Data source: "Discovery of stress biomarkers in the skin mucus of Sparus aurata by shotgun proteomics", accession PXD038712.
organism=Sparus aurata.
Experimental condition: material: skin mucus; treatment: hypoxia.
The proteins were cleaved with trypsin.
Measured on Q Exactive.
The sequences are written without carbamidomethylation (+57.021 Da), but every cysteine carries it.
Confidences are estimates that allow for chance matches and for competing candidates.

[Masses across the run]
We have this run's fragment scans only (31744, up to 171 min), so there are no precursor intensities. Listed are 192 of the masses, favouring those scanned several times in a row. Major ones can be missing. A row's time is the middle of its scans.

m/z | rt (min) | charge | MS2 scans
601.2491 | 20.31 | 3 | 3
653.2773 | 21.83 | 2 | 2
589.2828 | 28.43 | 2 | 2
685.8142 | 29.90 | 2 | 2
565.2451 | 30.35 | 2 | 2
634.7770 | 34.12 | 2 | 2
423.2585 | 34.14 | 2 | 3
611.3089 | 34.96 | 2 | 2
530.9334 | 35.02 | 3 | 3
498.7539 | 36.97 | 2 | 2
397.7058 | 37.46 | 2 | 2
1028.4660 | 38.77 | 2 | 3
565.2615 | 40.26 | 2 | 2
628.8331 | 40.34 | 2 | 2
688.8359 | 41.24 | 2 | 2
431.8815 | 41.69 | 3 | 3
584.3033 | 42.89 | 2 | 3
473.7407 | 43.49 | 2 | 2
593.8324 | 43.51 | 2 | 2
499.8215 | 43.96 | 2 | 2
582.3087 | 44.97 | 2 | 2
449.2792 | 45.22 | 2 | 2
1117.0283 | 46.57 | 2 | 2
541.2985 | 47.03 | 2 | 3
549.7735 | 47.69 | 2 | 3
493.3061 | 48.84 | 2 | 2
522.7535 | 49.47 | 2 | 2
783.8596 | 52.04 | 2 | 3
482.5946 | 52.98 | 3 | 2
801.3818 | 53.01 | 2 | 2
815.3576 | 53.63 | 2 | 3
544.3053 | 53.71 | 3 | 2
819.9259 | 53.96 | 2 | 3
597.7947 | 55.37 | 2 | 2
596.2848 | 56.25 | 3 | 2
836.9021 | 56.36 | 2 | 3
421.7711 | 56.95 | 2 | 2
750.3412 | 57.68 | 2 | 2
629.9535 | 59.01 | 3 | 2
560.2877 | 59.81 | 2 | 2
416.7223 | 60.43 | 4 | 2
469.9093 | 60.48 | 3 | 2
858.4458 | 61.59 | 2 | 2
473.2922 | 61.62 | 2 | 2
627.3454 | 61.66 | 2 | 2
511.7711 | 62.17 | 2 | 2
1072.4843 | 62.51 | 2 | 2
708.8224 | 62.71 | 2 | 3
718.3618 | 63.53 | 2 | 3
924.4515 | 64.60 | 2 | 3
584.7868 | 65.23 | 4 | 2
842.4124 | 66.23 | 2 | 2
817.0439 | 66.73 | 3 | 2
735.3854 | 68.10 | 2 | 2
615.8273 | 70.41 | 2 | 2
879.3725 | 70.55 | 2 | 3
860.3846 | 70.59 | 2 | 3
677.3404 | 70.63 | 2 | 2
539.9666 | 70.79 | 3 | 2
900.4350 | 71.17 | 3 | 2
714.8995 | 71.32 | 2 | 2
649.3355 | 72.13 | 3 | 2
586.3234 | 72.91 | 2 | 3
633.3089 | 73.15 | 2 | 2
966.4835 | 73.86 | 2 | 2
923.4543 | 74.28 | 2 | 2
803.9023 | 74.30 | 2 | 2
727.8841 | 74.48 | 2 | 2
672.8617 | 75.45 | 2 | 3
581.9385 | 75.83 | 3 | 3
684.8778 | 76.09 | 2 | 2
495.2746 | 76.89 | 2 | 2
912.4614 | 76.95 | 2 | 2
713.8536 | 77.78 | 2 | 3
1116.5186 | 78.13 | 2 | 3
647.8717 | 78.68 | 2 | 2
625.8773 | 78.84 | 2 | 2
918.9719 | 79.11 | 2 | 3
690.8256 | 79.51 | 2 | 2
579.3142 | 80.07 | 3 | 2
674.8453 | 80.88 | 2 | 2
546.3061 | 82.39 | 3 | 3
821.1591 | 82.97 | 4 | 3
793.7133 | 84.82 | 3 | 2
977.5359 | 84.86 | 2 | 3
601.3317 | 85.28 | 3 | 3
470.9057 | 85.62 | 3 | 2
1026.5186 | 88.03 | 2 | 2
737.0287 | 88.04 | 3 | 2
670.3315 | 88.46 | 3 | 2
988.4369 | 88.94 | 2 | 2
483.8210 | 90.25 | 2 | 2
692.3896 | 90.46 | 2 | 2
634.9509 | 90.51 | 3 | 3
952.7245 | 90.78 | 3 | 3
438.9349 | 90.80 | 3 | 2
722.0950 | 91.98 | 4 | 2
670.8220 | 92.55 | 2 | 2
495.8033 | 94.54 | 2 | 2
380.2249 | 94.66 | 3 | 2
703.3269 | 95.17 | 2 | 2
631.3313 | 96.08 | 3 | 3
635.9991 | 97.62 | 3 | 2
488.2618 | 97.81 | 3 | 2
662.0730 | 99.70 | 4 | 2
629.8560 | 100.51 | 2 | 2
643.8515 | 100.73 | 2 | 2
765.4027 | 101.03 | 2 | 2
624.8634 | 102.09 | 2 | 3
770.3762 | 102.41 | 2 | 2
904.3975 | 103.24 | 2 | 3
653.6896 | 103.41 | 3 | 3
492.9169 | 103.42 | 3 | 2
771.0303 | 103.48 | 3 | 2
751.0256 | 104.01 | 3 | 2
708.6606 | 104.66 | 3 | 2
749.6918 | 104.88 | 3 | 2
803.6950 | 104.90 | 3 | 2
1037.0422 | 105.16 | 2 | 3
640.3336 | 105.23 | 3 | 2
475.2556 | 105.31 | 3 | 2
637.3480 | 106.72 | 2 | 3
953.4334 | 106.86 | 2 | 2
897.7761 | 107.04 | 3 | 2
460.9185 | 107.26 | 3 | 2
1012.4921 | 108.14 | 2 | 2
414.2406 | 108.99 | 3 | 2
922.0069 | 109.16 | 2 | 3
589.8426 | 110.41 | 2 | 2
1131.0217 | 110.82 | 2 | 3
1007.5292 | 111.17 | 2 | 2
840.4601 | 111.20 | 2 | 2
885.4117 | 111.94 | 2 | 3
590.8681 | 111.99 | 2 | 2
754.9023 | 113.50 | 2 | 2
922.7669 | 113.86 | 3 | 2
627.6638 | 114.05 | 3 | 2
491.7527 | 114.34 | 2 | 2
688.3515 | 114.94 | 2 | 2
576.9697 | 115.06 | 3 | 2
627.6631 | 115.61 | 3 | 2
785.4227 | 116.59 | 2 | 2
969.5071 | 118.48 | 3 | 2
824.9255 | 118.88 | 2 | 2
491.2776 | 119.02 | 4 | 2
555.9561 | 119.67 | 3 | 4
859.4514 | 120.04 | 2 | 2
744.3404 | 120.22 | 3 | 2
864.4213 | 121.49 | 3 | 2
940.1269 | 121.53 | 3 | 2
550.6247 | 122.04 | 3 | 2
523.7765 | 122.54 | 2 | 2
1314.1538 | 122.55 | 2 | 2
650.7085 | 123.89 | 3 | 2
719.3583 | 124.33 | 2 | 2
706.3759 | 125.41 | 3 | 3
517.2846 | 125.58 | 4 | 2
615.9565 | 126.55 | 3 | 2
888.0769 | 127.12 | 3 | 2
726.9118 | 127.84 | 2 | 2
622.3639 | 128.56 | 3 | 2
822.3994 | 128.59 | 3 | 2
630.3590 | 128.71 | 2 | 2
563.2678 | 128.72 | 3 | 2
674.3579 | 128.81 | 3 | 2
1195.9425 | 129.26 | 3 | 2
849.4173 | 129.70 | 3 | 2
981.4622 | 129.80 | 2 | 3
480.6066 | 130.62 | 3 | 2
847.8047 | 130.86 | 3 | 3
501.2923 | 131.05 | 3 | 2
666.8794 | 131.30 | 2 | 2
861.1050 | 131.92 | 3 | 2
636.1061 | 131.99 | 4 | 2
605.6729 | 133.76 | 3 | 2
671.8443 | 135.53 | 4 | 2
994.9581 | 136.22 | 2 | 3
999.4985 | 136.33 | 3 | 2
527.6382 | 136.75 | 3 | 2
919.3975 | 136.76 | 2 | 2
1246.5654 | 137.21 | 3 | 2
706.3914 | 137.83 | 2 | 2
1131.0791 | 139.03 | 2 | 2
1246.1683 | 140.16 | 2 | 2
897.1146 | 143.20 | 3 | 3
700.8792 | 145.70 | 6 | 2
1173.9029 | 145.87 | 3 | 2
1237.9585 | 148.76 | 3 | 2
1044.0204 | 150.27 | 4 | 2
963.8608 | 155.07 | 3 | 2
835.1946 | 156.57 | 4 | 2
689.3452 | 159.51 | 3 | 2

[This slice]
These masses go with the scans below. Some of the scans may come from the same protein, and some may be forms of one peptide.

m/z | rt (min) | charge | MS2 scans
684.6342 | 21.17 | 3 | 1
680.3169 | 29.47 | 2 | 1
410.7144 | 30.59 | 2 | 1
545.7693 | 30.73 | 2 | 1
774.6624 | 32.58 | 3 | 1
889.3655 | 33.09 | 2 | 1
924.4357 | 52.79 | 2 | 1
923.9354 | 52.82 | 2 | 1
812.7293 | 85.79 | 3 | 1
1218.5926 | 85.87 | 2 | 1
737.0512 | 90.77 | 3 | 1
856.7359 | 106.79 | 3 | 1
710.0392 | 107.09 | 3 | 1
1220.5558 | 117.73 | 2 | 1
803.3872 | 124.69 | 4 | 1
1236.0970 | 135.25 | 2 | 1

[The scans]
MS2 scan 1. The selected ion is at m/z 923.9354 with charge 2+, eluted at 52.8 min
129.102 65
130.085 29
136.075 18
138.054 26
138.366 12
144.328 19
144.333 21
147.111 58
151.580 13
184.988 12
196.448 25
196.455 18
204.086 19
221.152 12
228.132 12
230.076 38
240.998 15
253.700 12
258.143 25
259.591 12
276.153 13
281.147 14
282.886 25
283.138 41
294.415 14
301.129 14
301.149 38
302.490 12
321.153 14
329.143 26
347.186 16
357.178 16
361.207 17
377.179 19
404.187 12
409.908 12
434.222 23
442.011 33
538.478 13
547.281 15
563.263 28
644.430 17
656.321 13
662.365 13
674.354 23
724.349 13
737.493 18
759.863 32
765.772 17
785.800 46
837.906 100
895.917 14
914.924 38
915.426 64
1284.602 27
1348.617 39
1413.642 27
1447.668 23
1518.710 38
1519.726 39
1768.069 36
Fragment matches: y_1 +K at 147.111 | y_2 +E at 276.153 | y_4 +GT at 434.222 | y_5 +E at 563.263 | y_11 at 1348.617 | y_12 +V at 1447.668 | y_12++ at 724.349 | y_13 +A at 1518.710 | y_13++ at 759.863 | y_15++ +GV at 837.906 | b_3 +GDG at 230.076 | b_4 +V at 329.143 | b_12 at 1284.602 | b_13 +E at 1413.642 | y_1-H2O at 129.102 | y_1-NH3 at 130.085 | y_2-H2O at 258.143 | a_4 at 301.149 | parent-H2O++ at 914.924 | parent-NH3++ at 915.426 | internal GVA at 228.132 | y_13 13C at 1519.726
Peptide call: GDGVAVEELREEEGTEK
Match probability: 99%
Protein: Trichohyalin-like (LOC115580185, A0A671TIU8)

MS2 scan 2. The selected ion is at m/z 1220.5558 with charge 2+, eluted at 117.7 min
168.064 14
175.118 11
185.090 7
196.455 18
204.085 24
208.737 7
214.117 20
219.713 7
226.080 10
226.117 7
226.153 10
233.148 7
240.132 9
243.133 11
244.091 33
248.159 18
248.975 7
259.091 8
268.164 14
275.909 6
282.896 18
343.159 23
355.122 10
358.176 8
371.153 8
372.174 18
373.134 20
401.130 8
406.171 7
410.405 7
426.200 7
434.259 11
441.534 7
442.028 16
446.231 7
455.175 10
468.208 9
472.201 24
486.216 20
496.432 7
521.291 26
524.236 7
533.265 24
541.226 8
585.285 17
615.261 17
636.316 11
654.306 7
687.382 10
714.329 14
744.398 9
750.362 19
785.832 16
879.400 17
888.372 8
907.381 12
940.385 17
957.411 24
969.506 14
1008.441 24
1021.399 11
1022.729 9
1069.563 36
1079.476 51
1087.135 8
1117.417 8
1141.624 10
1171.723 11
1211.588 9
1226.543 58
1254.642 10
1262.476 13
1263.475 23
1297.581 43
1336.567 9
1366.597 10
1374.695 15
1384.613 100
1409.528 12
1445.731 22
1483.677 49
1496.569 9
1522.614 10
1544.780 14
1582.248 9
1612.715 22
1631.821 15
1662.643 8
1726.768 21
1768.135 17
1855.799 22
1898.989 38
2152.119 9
Fragment matches: y_2 +TK at 248.159 | y_4 +SV at 434.259 | y_5 +S at 521.291 | y_6 +D at 636.316 | y_7 +N at 750.362 | y_8 +E at 879.400 | y_9 +E at 1008.441 | y_10 +A at 1079.476 | y_11 +F at 1226.543 | y_12 +A at 1297.581 | y_13 +S at 1384.613 | y_14 +V at 1483.677 | y_15 +E at 1612.715 | y_16 +N at 1726.768 | y_17 +E at 1855.799 | b_2 +VN at 214.117 | b_3 +E at 343.159 | b_4 +E at 472.201 | b_5 +L at 585.285 | b_6 +E at 714.329 | b_8 +NE at 957.411 | y_13-H2O at 1366.597 | b_4-NH3 at 455.175 | b_8-NH3 at 940.385 | internal NE-H2O at 226.080 | internal EL at 243.133 | internal NE at 244.091 | internal EE at 259.091 | internal NEE-H2O at 355.122 | internal EEL at 372.174 | internal NEE at 373.134 | internal NEEL at 486.216
Peptide call: VNEELENEVSAFAEENDSSVTK
Match probability: 99%
Protein: Trichohyalin-like (LOC115580185, A0A671TIU8)

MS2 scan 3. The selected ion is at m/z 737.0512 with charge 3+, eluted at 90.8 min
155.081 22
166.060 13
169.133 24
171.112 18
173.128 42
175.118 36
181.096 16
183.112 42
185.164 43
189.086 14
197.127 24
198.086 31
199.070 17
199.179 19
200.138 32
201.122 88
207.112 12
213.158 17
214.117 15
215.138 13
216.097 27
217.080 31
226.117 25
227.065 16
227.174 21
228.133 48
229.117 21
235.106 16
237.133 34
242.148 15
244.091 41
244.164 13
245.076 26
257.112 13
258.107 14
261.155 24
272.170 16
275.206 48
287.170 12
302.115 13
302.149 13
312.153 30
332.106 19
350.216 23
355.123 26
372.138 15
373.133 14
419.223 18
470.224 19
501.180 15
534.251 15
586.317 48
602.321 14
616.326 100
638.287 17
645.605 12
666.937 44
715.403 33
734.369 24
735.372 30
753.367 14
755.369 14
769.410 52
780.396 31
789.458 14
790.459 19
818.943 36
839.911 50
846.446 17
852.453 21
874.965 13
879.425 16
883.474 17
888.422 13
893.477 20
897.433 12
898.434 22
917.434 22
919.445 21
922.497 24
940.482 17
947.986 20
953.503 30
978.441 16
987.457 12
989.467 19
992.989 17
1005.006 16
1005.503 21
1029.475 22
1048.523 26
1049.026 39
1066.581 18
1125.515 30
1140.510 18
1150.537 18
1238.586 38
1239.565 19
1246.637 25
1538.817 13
Fragment matches: y_2 +KK at 275.206 | y_5 +PED at 616.326 | y_7 +HV at 852.453 | y_8 +T at 953.503 | y_9 +L at 1066.581 | y_13++ at 769.410 | y_14++ +V at 818.943 | y_16++ +DQ at 940.482 | y_17++ +E at 1005.006 | y_18++ +S at 1048.523 | b_2 +LS at 201.122 | b_2-H2O at 183.112 | b_3-H2O at 312.153 | a_2 at 173.128 | internal SED at 332.106 | internal EDQ-H2O at 355.123 | internal EDQ at 373.133 | internal PEDK at 470.224 | y_17++ 13C at 1005.503 | y_18++ 13C at 1049.026
Peptide call: LSEDQVTEQLLTHVPEDKK
Match probability: 99%
Protein: ATP-citrate synthase (ACLY, A0A671Y113)

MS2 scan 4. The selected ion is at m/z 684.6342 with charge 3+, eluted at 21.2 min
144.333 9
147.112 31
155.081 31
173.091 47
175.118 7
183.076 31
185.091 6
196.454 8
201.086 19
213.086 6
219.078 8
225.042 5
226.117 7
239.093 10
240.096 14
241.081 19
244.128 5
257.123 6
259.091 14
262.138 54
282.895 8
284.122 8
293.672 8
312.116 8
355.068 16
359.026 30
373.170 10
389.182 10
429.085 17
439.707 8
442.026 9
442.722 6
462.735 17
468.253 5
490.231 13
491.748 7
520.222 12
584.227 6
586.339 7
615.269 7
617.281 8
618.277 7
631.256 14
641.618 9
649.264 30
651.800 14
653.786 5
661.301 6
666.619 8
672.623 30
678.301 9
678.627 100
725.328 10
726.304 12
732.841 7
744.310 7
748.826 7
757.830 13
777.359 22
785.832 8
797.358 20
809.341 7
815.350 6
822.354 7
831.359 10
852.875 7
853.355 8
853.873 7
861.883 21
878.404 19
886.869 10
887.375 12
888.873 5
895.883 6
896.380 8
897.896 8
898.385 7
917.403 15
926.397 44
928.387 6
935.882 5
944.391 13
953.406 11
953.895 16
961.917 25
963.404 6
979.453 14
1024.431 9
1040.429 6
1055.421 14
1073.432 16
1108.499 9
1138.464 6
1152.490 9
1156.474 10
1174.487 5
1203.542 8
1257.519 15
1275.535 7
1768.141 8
Fragment matches: y_1 +K at 147.112 | y_2 +D at 262.138 | y_4 +EE at 520.222 | y_5 +E at 649.264 | y_6 +K at 777.359 | y_6++ at 389.182 | y_7 +T at 878.404 | y_7++ at 439.707 | y_8 +T at 979.453 | y_8++ at 490.231 | y_9 +E at 1108.499 | y_12++ +RAE at 732.841 | y_13++ +E at 797.358 | y_14++ +E at 861.883 | y_15++ +E at 926.397 | y_16++ +A at 961.917 | y_16+++ at 641.618 | b_2 +EA at 201.086 | b_6 at 744.310 | b_7 +A at 815.350 | b_8 +E at 944.391 | b_9 +E at 1073.432 | b_10 +T at 1174.487 | b_11 +T at 1275.535 | b_14++ +KEE at 831.359 | b_15++ +E at 895.883 | y_2-H2O at 244.128 | y_3-H2O at 373.170 | y_5-H2O at 631.256 | y_14-H2O++ at 852.875 | y_15-H2O++ at 917.403 | b_2-H2O at 183.076 | b_3-H2O at 312.116 | b_6-H2O at 726.304 | b_9-H2O at 1055.421 | b_10-H2O at 1156.474 | b_11-H2O at 1257.519 | b_13-H2O++ at 757.830 | b_14-H2O++ at 822.354 | b_15-H2O++ at 886.869 | a_2 at 173.091 | parent-H2O+++ at 678.627 | internal EE-H2O at 241.081 | internal EE at 259.091 | b_15-H2O++ 13C at 887.375 | b_15++ 13C at 896.380
Peptide call: EAEEERAEETTKEEEDK
Match probability: 99%
Protein: Trichohyalin-like (LOC115580185, A0A671TIU8)

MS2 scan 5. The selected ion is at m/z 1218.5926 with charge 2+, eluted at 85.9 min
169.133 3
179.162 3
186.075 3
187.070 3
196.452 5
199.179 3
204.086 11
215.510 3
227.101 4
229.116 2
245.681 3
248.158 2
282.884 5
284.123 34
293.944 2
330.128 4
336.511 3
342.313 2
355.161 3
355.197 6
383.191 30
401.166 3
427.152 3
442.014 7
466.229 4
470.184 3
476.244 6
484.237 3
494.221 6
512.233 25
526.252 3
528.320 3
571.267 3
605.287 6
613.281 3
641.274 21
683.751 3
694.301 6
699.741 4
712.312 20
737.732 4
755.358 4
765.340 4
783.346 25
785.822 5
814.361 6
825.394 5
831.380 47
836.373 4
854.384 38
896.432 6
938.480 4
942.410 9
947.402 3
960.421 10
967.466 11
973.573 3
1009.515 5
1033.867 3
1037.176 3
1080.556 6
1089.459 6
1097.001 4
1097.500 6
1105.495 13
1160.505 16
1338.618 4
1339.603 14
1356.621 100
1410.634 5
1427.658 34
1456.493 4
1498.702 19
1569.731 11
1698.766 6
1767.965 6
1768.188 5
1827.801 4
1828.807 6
Fragment matches: y_2 +TK at 248.158 | y_4 +NN at 476.244 | y_5 +E at 605.287 | y_7 +PE at 831.380 | y_8 +E at 960.421 | y_9 +E at 1089.459 | y_10 +A at 1160.505 | y_12 +PV at 1356.621 | y_13 +A at 1427.658 | y_14 +A at 1498.702 | y_15 +A at 1569.731 | y_16 +E at 1698.766 | y_17 +E at 1827.801 | y_21++ at 1105.495 | b_9 at 938.480 | b_10 +A at 1009.515 | b_11 +A at 1080.556 | y_7-NH3 at 814.361 | y_8-H2O at 942.410 | y_12-H2O at 1338.618 | y_12-NH3 at 1339.603 | y_13-NH3 at 1410.634 | y_21-NH3++ at 1097.001 | a_2 at 199.179 | internal GE at 187.070 | internal EP at 227.101 | internal EV at 229.116 | internal PGE at 284.123 | internal EEA at 330.128 | internal PGEV at 383.191 | internal EEAA at 401.166 | internal PEEN at 470.184 | internal PGEVE at 512.233 | internal PVAEE at 526.252 | internal PGEVEE at 641.274 | y_21-NH3++ 13C at 1097.500 | y_17 13C at 1828.807
Peptide call: LIPGEVEEAAAPVAEEPEENNTK
Match probability: 99%
Protein: Trichohyalin-like (LOC115580185, A0A671TIU8)

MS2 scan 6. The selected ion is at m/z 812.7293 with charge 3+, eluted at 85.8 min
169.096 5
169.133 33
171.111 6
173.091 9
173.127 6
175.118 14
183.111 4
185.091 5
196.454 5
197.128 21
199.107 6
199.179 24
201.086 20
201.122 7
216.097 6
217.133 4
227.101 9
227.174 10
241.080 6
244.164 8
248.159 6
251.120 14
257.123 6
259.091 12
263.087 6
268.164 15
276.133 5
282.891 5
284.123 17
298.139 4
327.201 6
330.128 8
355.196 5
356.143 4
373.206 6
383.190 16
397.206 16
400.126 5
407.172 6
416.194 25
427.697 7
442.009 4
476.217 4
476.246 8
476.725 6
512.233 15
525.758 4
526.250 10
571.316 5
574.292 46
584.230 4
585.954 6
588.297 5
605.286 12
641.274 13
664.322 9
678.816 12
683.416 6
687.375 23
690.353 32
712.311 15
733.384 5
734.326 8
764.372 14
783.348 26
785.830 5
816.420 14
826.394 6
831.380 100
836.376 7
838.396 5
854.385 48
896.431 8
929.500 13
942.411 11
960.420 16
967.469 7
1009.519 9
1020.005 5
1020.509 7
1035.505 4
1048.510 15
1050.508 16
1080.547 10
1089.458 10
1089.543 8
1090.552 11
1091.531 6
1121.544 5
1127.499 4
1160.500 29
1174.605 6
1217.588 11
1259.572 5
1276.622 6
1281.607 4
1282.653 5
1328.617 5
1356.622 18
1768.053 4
The same neutral mass as scan 5, in a different charge state and at about the same time. Shared peaks include scan 5's y_2, y_4, y_5, y_7, y_8, y_9, y_10 and y_12.
Fragment matches: y_2 +TK at 248.159 | y_4 +NN at 476.246 | y_5 +E at 605.286 | y_6 +E at 734.326 | y_7 +P at 831.380 | y_7++ at 416.194 | y_8 +E at 960.420 | y_9 +E at 1089.458 | y_10 +A at 1160.500 | y_11 +V at 1259.572 | y_12 +P at 1356.622 | y_12++ at 678.816 | b_2 +LI at 227.174 | b_10 at 1009.519 | b_11 +A at 1080.547 | y_3-NH3++ at 173.091 | y_8-H2O at 942.411 | a_2 at 199.179 | internal IPG at 268.164 | internal PGE at 284.123 | internal EEA at 330.128 | internal EEP at 356.143 | internal PGEV at 383.190 | internal IPGE at 397.206 | internal PGEVE at 512.233 | internal PVAEE at 526.250 | internal PEENN at 584.230 | internal PGEVEE at 641.274
Peptide call: LIPGEVEEAAAPVAEEPEENNTK
Match probability: 99%
Protein: Trichohyalin-like (LOC115580185, A0A671TIU8)

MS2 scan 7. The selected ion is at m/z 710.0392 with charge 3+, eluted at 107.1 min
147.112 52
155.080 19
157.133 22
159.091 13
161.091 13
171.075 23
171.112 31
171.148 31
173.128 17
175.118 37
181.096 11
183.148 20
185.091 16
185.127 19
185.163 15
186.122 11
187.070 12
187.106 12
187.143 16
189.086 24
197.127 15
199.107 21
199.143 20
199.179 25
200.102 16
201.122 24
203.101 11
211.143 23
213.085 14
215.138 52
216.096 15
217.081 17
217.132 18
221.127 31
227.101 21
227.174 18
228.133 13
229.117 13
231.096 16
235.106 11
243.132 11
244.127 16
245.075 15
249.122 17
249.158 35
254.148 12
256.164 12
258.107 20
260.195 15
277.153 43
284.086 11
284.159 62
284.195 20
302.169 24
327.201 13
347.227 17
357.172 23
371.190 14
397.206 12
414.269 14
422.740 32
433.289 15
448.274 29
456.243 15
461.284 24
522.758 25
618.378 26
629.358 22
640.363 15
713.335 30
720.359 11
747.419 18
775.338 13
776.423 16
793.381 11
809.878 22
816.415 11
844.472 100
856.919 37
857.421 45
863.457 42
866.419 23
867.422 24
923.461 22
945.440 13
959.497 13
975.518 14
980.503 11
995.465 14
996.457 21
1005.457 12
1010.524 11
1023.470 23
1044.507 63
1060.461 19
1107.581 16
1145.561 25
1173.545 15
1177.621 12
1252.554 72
Fragment matches: y_1 +K at 147.112 | y_2 +I at 260.195 | y_3 +S at 347.227 | y_4 +T at 448.274 | y_6 +GI at 618.378 | y_7 +E at 747.419 | y_8 +P at 844.472 | y_8++ at 422.740 | y_11 +GDE at 1145.561 | b_2 +VV at 199.143 | b_3 +Q at 327.201 | b_4 +E at 456.243 | b_6 +LA at 640.363 | a_2 at 171.148
Peptide call: VVQELALTEGDEPEGITSIK
Match probability: 99%
Protein: Trichohyalin-like (LOC115580185, A0A671TIU8)

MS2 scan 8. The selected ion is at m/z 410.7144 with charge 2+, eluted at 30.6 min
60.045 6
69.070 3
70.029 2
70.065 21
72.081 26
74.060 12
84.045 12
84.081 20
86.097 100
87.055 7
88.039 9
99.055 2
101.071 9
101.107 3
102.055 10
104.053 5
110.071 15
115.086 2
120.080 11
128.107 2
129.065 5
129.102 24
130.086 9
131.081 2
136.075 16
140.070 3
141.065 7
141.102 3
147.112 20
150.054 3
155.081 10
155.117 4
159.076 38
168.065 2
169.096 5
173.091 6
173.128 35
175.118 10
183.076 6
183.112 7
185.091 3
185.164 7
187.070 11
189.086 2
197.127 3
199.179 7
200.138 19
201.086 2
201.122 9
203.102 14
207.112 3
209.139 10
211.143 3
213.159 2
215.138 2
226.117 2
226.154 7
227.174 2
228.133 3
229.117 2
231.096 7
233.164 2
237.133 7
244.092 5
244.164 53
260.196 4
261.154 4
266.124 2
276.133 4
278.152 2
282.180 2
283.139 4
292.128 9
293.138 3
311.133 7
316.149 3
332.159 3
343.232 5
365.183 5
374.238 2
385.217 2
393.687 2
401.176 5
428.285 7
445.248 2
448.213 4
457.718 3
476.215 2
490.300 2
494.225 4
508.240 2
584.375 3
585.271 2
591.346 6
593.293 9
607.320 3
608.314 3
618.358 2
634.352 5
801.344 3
Fragment matches: y_1 +K at 147.112 | y_2 +P at 244.164 | y_3 +V at 343.232 | y_6 +GAY at 634.352 | b_2 +DA at 187.070 | b_3 +G at 244.092 | y_1-H2O at 129.102 | y_1-NH3 at 130.086 | y_2-H2O at 226.154 | a_1 at 88.039 | a_2 at 159.076 | internal GAY at 292.128 | Imm-P at 70.065 | Imm-V at 72.081 | Imm-K-NH3 at 84.081 | Imm-K at 101.107 | Imm-Y at 136.075
Peptide call: DAGAYVPK
Match probability: 99%
Protein: ATP-citrate synthase (ACLY, A0A671Y113)

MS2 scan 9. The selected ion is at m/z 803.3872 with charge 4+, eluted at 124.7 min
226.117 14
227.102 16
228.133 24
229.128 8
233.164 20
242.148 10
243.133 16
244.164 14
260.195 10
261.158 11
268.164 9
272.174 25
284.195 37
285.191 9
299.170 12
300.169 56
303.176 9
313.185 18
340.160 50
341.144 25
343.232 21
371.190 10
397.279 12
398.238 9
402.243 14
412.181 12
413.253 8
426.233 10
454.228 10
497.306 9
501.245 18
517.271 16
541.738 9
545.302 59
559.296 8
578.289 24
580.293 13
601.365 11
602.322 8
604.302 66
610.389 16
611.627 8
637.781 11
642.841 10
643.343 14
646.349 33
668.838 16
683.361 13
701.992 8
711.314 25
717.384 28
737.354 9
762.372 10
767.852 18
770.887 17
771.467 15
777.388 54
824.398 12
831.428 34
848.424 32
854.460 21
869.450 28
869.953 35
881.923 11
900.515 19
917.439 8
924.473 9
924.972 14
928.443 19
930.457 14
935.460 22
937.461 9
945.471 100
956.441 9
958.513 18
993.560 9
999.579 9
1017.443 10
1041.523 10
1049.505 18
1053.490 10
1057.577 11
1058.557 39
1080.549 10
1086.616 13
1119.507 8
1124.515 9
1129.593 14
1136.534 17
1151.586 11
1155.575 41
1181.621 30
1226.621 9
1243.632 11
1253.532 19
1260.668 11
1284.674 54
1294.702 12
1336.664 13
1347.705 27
Fragment matches: y_5 at 545.302 | y_6 +T at 646.349 | y_7 +M at 777.388 | y_8 +A at 848.424 | y_9 +S at 935.460 | y_10 +N at 1049.505 | y_11 +S at 1136.534 | b_2 +EI at 243.133 | b_4 +PN at 454.228 | b_17++ at 945.471 | y_9-H2O at 917.439 | y_11-NH3 at 1119.507 | a_4 at 426.233 | internal LNA at 299.170 | internal PNQ at 340.160 | internal TPAT at 371.190
Peptide call: EIPNQPPMDAHTANFLLNASNSAMTPATTR
Match probability: 90%
Protein: ATP-citrate synthase (ACLY, A0A671Y113)

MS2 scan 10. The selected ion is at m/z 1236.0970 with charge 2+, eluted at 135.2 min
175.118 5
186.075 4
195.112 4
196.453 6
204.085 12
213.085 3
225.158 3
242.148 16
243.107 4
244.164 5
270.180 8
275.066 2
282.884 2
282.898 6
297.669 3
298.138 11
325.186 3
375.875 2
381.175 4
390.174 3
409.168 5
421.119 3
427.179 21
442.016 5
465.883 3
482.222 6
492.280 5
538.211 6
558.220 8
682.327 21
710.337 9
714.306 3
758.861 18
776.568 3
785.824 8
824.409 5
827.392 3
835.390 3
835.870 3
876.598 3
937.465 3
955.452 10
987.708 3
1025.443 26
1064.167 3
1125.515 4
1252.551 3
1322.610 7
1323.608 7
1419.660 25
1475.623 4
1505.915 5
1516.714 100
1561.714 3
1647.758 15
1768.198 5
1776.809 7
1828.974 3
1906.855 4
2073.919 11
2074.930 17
Fragment matches: y_1 +R at 175.118 | y_5 at 682.327 | y_8 +PMD at 1025.443 | y_11 +PTV at 1322.610 | y_12 +P at 1419.660 | y_12++ at 710.337 | y_13 +P at 1516.714 | y_13++ at 758.861 | y_14 +M at 1647.758 | y_15 +E at 1776.809 | y_18 +PAE at 2073.919 | b_3 +GVI at 270.180 | b_8 at 824.409 | b_9 +M at 955.452 | internal PP at 195.112 | internal IQ at 242.148 | internal PAE at 298.138 | internal PAEE at 427.179 | internal PPPTV at 492.280 | internal PAEEM at 558.220 | y_11 13C at 1323.608 | y_18 13C at 2074.930
Peptide call: GVIQPAEEMPPPTVPMDYSWAR
Match probability: 90%
Protein: a variant or close relative of ATP-citrate synthase (ACLY, A0A671Y113)

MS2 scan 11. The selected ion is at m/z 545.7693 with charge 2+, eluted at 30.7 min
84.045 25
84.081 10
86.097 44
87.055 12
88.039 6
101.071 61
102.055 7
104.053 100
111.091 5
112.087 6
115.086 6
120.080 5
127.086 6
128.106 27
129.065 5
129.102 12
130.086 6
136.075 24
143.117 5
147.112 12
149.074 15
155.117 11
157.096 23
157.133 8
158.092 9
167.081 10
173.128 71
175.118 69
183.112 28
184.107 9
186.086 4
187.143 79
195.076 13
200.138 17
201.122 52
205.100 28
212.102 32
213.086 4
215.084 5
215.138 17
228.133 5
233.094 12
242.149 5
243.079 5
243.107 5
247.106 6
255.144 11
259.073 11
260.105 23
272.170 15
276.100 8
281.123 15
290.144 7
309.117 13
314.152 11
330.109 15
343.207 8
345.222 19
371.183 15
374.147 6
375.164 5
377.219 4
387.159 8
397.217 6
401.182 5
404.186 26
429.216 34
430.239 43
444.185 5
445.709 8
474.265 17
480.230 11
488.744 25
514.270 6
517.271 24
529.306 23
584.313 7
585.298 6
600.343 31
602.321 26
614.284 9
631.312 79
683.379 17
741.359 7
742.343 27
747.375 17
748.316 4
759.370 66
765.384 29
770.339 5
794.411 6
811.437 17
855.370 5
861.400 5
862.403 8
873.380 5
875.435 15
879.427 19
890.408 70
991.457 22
Fragment matches: y_1 +R at 175.118 | y_3 +GL at 345.222 | y_4 +E at 474.265 | y_5 +Q at 602.321 | y_6 +Y at 765.384 | y_7 +N at 879.427 | y_8++ +P at 488.744 | b_3 +GGP at 212.102 | y_1-NH3 at 158.092 | y_5-H2O at 584.313 | y_5-NH3 at 585.298 | y_6-H2O at 747.375 | y_7-NH3 at 862.403 | y_8-NH3++ at 480.230 | b_4-NH3 at 309.117 | a_2 at 87.055 | a_3 at 184.107 | internal PNY at 375.164 | Imm-E-H2O at 84.045 | Imm-L/I at 86.097 | Imm-Q at 101.071 | Imm-E at 102.055 | Imm-R-NH3 at 112.087 | Imm-Y at 136.075
Peptide call: GGPNYQEGLR
Match probability: 98%
Protein: ATP-citrate synthase (ACLY, A0A671Y113)
Likely interfering peptide: VTMQNLNDR/2 at m/z 545.77, with b_2 at 201.122 | y_2 at 290.144 | y_3 at 404.186 | y_4 at 517.271 | y_5 at 631.312 | y_6 at 759.370 | y_7 at 890.408 | y_8 at 991.457

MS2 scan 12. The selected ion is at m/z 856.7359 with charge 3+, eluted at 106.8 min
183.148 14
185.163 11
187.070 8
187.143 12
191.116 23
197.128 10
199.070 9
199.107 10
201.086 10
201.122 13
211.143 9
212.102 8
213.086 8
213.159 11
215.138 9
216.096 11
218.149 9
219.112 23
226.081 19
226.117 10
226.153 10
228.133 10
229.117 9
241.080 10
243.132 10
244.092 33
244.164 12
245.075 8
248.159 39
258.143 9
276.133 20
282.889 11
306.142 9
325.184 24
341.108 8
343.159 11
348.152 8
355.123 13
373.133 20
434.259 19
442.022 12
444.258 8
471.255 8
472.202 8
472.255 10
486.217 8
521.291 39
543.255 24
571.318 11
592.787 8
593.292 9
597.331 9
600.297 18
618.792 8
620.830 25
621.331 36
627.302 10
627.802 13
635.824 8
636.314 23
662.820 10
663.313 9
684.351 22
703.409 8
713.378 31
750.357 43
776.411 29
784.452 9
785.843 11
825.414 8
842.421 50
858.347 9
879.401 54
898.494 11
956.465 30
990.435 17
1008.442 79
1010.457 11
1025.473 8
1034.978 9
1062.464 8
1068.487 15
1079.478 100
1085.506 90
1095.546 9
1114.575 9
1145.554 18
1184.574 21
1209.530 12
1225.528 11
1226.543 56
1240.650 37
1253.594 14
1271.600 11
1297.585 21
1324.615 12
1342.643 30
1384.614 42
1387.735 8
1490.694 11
Compared with scan 2, this peptide measures about 128.09 Da heavier. Recurring here: scan 2's y_6, y_7, y_8, y_9, y_10, y_11, y_12 and y_13. Shifted by that mass: that scan's b_3 to 471.255 (b_4 here), b_4 to 600.297 (b_5 here), b_5 to 713.378 (b_6 here), b_6 to 842.421 (b_7 here), b_8 to 1085.506 (b_9 here).
Fragment matches: y_2 +TK at 248.159 | y_4 +SV at 434.259 | y_5 +S at 521.291 | y_6 +D at 636.314 | y_7 +N at 750.357 | y_8 +E at 879.401 | y_9 +E at 1008.442 | y_10 +A at 1079.478 | y_11 +F at 1226.543 | y_12 +A at 1297.585 | y_13 +S at 1384.614 | b_4 at 471.255 | b_5 +E at 600.297 | b_6 +L at 713.378 | b_7 +E at 842.421 | b_8 +N at 956.465 | b_9 +E at 1085.506 | b_9++ at 543.255 | b_10 +V at 1184.574 | b_10++ at 592.787 | b_11 +S at 1271.600 | b_12 +A at 1342.643 | y_9-H2O at 990.435 | y_10-NH3 at 1062.464 | y_11-NH3 at 1209.530 | b_2-NH3 at 211.143 | b_3-NH3 at 325.184 | b_9-NH3 at 1068.487 | b_11-H2O at 1253.594 | b_11-H2O++ at 627.302 | b_12-H2O++ at 662.820 | b_12-NH3++ at 663.313 | internal AF-CO at 191.116 | internal AE at 201.086 | internal VT at 201.122 | internal EL-CO at 215.138 | internal NE-CO at 216.096 | internal AF at 219.112 | internal NE-H2O at 226.081 | internal EV at 229.117 | internal EL at 243.132 | internal NE at 244.092 | internal VSA at 258.143 | internal SAF at 306.142 | internal VNE at 343.159 | internal FAE at 348.152 | internal NEE-H2O at 355.123 | internal NEE at 373.133 | internal VNEE at 472.202 | internal NEEL at 486.217 | b_10++ 13C at 593.292 | b_11-H2O++ 13C at 627.802
Peptide call: KVNEELENEVSAFAEENDSSVTK
Match probability: 99%
Protein: Trichohyalin-like (LOC115580185, A0A671TIU8)

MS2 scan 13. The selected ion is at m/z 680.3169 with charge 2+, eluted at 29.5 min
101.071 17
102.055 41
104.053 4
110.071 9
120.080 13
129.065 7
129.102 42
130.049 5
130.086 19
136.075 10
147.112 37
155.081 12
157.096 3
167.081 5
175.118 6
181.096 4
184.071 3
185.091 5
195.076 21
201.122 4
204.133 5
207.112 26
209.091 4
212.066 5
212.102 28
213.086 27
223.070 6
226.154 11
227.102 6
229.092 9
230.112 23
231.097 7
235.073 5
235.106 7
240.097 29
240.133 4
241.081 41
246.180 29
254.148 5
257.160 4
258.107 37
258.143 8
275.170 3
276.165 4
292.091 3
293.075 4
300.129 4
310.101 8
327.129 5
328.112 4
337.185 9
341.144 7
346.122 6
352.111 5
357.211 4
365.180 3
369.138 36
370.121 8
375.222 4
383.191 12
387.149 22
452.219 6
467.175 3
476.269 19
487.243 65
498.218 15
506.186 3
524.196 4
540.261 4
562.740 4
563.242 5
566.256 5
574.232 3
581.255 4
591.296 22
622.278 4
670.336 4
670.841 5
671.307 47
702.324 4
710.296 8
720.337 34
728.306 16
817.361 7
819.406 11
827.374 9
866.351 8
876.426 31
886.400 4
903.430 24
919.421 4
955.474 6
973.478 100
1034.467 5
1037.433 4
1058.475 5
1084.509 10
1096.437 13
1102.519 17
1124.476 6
Fragment matches: y_1 +K at 147.112 | y_2 +V at 246.180 | y_3 +E at 375.222 | y_4 +T at 476.269 | y_5 +D at 591.296 | y_6 +E at 720.337 | y_7 +V at 819.406 | y_8 +G at 876.426 | y_9 +P at 973.478 | y_9++ at 487.243 | y_10 +E at 1102.519 | b_2 +QE at 258.107 | b_3 +E at 387.149 | y_1-H2O at 129.102 | y_1-NH3 at 130.086 | y_3-H2O at 357.211 | y_6-H2O at 702.324 | y_9-H2O at 955.474 | y_10-H2O at 1084.509 | b_2-H2O at 240.097 | b_2-NH3 at 241.081 | b_3-H2O at 369.138 | b_3-NH3 at 370.121 | b_4-NH3 at 467.175 | b_5-NH3 at 524.196 | b_6-H2O at 622.278 | b_8-H2O at 866.351 | b_10-H2O at 1096.437 | a_1 at 101.071 | a_2 at 230.112 | parent-H2O++ at 671.307 | internal PG at 155.081 | internal GV at 157.096 | internal EP-H2O at 209.091 | internal TE-H2O at 213.086 | internal EP at 227.102 | internal TE at 231.097 | internal PGV at 254.148 | internal EDT-H2O at 328.112 | internal EDT at 346.122 | internal EPGV at 383.191 | internal PGVED at 498.218 | Imm-E at 102.055
Peptide call: QEEPGVEDTEVK
Match probability: 99%
Protein: Trichohyalin-like (LOC115580185, A0A671TIU8)

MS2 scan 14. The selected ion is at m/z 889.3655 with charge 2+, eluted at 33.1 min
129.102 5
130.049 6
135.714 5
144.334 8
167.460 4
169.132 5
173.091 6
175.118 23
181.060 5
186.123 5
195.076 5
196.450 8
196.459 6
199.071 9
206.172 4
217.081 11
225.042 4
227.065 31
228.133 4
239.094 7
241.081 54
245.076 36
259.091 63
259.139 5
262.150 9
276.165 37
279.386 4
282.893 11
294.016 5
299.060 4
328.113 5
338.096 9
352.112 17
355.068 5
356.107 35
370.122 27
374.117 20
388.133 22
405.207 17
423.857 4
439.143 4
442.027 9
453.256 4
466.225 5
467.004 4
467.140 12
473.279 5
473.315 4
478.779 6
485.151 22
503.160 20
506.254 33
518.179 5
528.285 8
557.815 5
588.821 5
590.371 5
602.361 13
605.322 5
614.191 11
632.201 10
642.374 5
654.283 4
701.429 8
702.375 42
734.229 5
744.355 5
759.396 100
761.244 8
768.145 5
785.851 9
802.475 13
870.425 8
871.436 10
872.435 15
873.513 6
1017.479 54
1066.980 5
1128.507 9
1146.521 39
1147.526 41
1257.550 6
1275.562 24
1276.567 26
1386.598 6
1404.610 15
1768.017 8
Fragment matches: y_1 +R at 175.118 | y_2 +T at 276.165 | y_3 +E at 405.207 | y_4 +T at 506.254 | y_5 +V at 605.322 | y_6 +P at 702.375 | y_7 +G at 759.396 | y_9 +EE at 1017.479 | y_10 +E at 1146.521 | y_11 +E at 1275.562 | y_12 +E at 1404.610 | b_2 +ED at 245.076 | b_3 +E at 374.117 | b_4 +E at 503.160 | b_5 +E at 632.201 | b_6 +E at 761.244 | y_2-NH3 at 259.139 | y_8-H2O at 870.425 | y_10-H2O at 1128.507 | y_11-H2O at 1257.550 | y_12-H2O at 1386.598 | b_2-H2O at 227.065 | b_3-H2O at 356.107 | b_4-H2O at 485.151 | b_5-H2O at 614.191 | a_2 at 217.081 | internal EE-H2O at 241.081 | internal EE at 259.091 | internal EEE-H2O at 370.122 | internal EEE at 388.133 | y_10 13C at 1147.526 | y_11 13C at 1276.567
Peptide call: EDEEEEEEGPVTETR
Match probability: 99%
Protein: Trichohyalin-like (LOC115580185, A0A671TIU8)

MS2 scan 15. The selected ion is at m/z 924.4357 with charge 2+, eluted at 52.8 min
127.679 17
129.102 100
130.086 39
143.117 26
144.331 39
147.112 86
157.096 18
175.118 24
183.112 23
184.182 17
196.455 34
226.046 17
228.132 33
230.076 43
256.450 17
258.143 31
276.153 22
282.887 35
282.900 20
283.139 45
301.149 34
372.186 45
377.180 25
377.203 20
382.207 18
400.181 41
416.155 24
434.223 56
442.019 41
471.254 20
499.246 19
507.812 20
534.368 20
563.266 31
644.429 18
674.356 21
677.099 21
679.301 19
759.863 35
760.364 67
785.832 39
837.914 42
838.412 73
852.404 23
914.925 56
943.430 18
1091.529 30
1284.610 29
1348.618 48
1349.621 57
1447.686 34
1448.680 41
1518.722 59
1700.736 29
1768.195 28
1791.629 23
Fragment matches: y_1 +K at 147.112 | y_2 +E at 276.153 | y_3 +T at 377.203 | y_4 +G at 434.223 | y_5 +E at 563.266 | y_11 at 1348.618 | y_12 +V at 1447.686 | y_13 +A at 1518.722 | y_13++ at 759.863 | y_15++ +GV at 837.914 | b_3 +GDG at 230.076 | b_5 +VA at 400.181 | b_6 +V at 499.246 | b_12 at 1284.610 | b_16 at 1700.736 | y_1-H2O at 129.102 | y_1-NH3 at 130.086 | y_2-H2O at 258.143 | b_9-H2O at 852.404 | a_5 at 372.186 | a_6 at 471.254 | parent-H2O++ at 914.925 | internal GVA at 228.132 | y_13++ 13C at 760.364 | y_15++ 13C at 838.412 | y_11 13C at 1349.621 | y_12 13C at 1448.680
Peptide call: GDGVAVEELREEEGTEK as its M+1 isotope
Match probability: 99%
Protein: Trichohyalin-like (LOC115580185, A0A671TIU8)

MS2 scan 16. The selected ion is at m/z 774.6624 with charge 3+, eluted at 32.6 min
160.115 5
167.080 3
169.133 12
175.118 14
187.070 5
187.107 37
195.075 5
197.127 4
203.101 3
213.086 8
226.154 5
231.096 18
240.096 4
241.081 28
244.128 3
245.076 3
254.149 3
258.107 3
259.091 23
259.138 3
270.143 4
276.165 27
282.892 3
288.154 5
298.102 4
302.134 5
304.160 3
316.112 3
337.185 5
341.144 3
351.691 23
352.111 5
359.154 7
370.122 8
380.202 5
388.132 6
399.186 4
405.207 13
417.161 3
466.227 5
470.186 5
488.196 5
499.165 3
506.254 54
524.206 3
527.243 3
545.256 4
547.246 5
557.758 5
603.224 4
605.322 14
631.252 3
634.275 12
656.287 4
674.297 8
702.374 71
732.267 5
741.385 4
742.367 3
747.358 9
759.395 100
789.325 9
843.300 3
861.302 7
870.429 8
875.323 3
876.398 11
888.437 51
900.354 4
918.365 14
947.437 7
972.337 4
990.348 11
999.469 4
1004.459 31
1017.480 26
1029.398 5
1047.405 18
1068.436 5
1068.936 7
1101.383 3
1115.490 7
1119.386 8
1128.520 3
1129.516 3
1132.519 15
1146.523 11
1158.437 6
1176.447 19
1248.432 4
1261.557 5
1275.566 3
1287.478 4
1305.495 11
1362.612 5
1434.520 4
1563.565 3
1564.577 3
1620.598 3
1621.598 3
Compared with scan 14, this peptide measures about 544.25 Da heavier. Recurring here: that scan's y_3, y_4, y_5, y_6, y_7, y_9, y_10 and y_11. Moved by the same mass: that scan's b_2 to 789.325 (b_7 here), b_3 to 918.365 (b_8 here), b_4 to 1047.405 (b_9 here), b_5 to 1176.447 (b_10 here), b_6 to 1305.495 (b_11 here).
Fragment matches: y_1 +R at 175.118 | y_2 +T at 276.165 | y_3 +E at 405.207 | y_4 +T at 506.254 | y_5 +V at 605.322 | y_6 +P at 702.374 | y_6++ at 351.691 | y_7 +G at 759.395 | y_7++ at 380.202 | y_8 +E at 888.437 | y_9 +E at 1017.480 | y_10 +E at 1146.523 | y_11 +E at 1275.566 | y_18++ at 1068.436 | b_2 +SV at 187.107 | b_3 +D at 302.134 | b_4 +D at 417.161 | b_5 +K at 545.256 | b_6 +E at 674.297 | b_7 +D at 789.325 | b_8 +E at 918.365 | b_9 +E at 1047.405 | b_9++ at 524.206 | b_10 +E at 1176.447 | b_11 +E at 1305.495 | b_12 +E at 1434.520 | b_13 +E at 1563.565 | b_14 +G at 1620.598 | y_2-NH3 at 259.138 | y_7-H2O at 741.385 | y_7-NH3 at 742.367 | y_8-H2O at 870.429 | y_9-H2O at 999.469 | y_10-H2O at 1128.520 | b_5-H2O at 527.243 | b_6-H2O at 656.287 | b_8-H2O at 900.354 | b_9-H2O at 1029.398 | b_10-H2O at 1158.437 | b_11-H2O at 1287.478 | internal PV-CO at 169.133 | internal EG at 187.070 | internal PV at 197.127 | internal TE-CO at 203.101 | internal TE-H2O at 213.086 | internal TE at 231.096 | internal EE-H2O at 241.081 | internal DK at 244.128 | internal ED at 245.076 | internal GPV at 254.149 | internal EE at 259.091 | internal EEG-H2O at 298.102 | internal EEG at 316.112 | internal DDK at 359.154 | internal EEE-H2O at 370.122 | internal EEE at 388.132 | internal DDKE at 488.196 | y_18++ 13C at 1068.936 | y_10-H2O 13C at 1129.516 | b_13 13C at 1564.577 | b_14 13C at 1621.598
Peptide call: SVDDKEDEEEEEEGPVTETR
Match probability: 99%
Protein: Trichohyalin-like (LOC115580185, A0A671TIU8)

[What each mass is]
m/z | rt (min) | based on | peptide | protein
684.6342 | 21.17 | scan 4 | EAEEERAEETTKEEEDK | Trichohyalin-like (A0A671TIU8)
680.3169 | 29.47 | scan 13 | QEEPGVEDTEVK | Trichohyalin-like (A0A671TIU8)
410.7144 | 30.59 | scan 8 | DAGAYVPK | ACLY
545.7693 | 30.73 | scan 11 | GGPNYQEGLR | ACLY
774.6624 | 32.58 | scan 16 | SVDDKEDEEEEEEGPVTETR | Trichohyalin-like (A0A671TIU8)
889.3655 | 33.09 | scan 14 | EDEEEEEEGPVTETR | Trichohyalin-like (A0A671TIU8)
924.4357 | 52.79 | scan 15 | GDGVAVEELREEEGTEK as its M+1 isotope | Trichohyalin-like (A0A671TIU8)
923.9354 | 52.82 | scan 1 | GDGVAVEELREEEGTEK | Trichohyalin-like (A0A671TIU8)
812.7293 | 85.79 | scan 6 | LIPGEVEEAAAPVAEEPEENNTK | Trichohyalin-like (A0A671TIU8)
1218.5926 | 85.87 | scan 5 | LIPGEVEEAAAPVAEEPEENNTK | Trichohyalin-like (A0A671TIU8)
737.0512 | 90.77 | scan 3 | LSEDQVTEQLLTHVPEDKK | ACLY
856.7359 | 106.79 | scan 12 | KVNEELENEVSAFAEENDSSVTK | Trichohyalin-like (A0A671TIU8)
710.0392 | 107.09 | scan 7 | VVQELALTEGDEPEGITSIK | Trichohyalin-like (A0A671TIU8)
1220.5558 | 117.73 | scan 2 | VNEELENEVSAFAEENDSSVTK | Trichohyalin-like (A0A671TIU8)
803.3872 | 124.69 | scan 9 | EIPNQPPMDAHTANFLLNASNSAMTPATTR | ACLY
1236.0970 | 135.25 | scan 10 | GVIQPAEEMPPPTVPMDYSWAR | a variant or close relative of ACLY

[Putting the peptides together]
- Scans 1, 2, 4, 5, 6, 7, 12, 13, 14, 15 and 16: 9 peptides of Trichohyalin-like (LOC115580185, A0A671TIU8). These scans cover residues 585-656, 762-784 and 1159-1195 of its 2747 residues.
- Scans 3, 8, 9, 10 and 11: 5 peptides of ATP-citrate synthase (ACLY, A0A671Y113) or of its close relatives.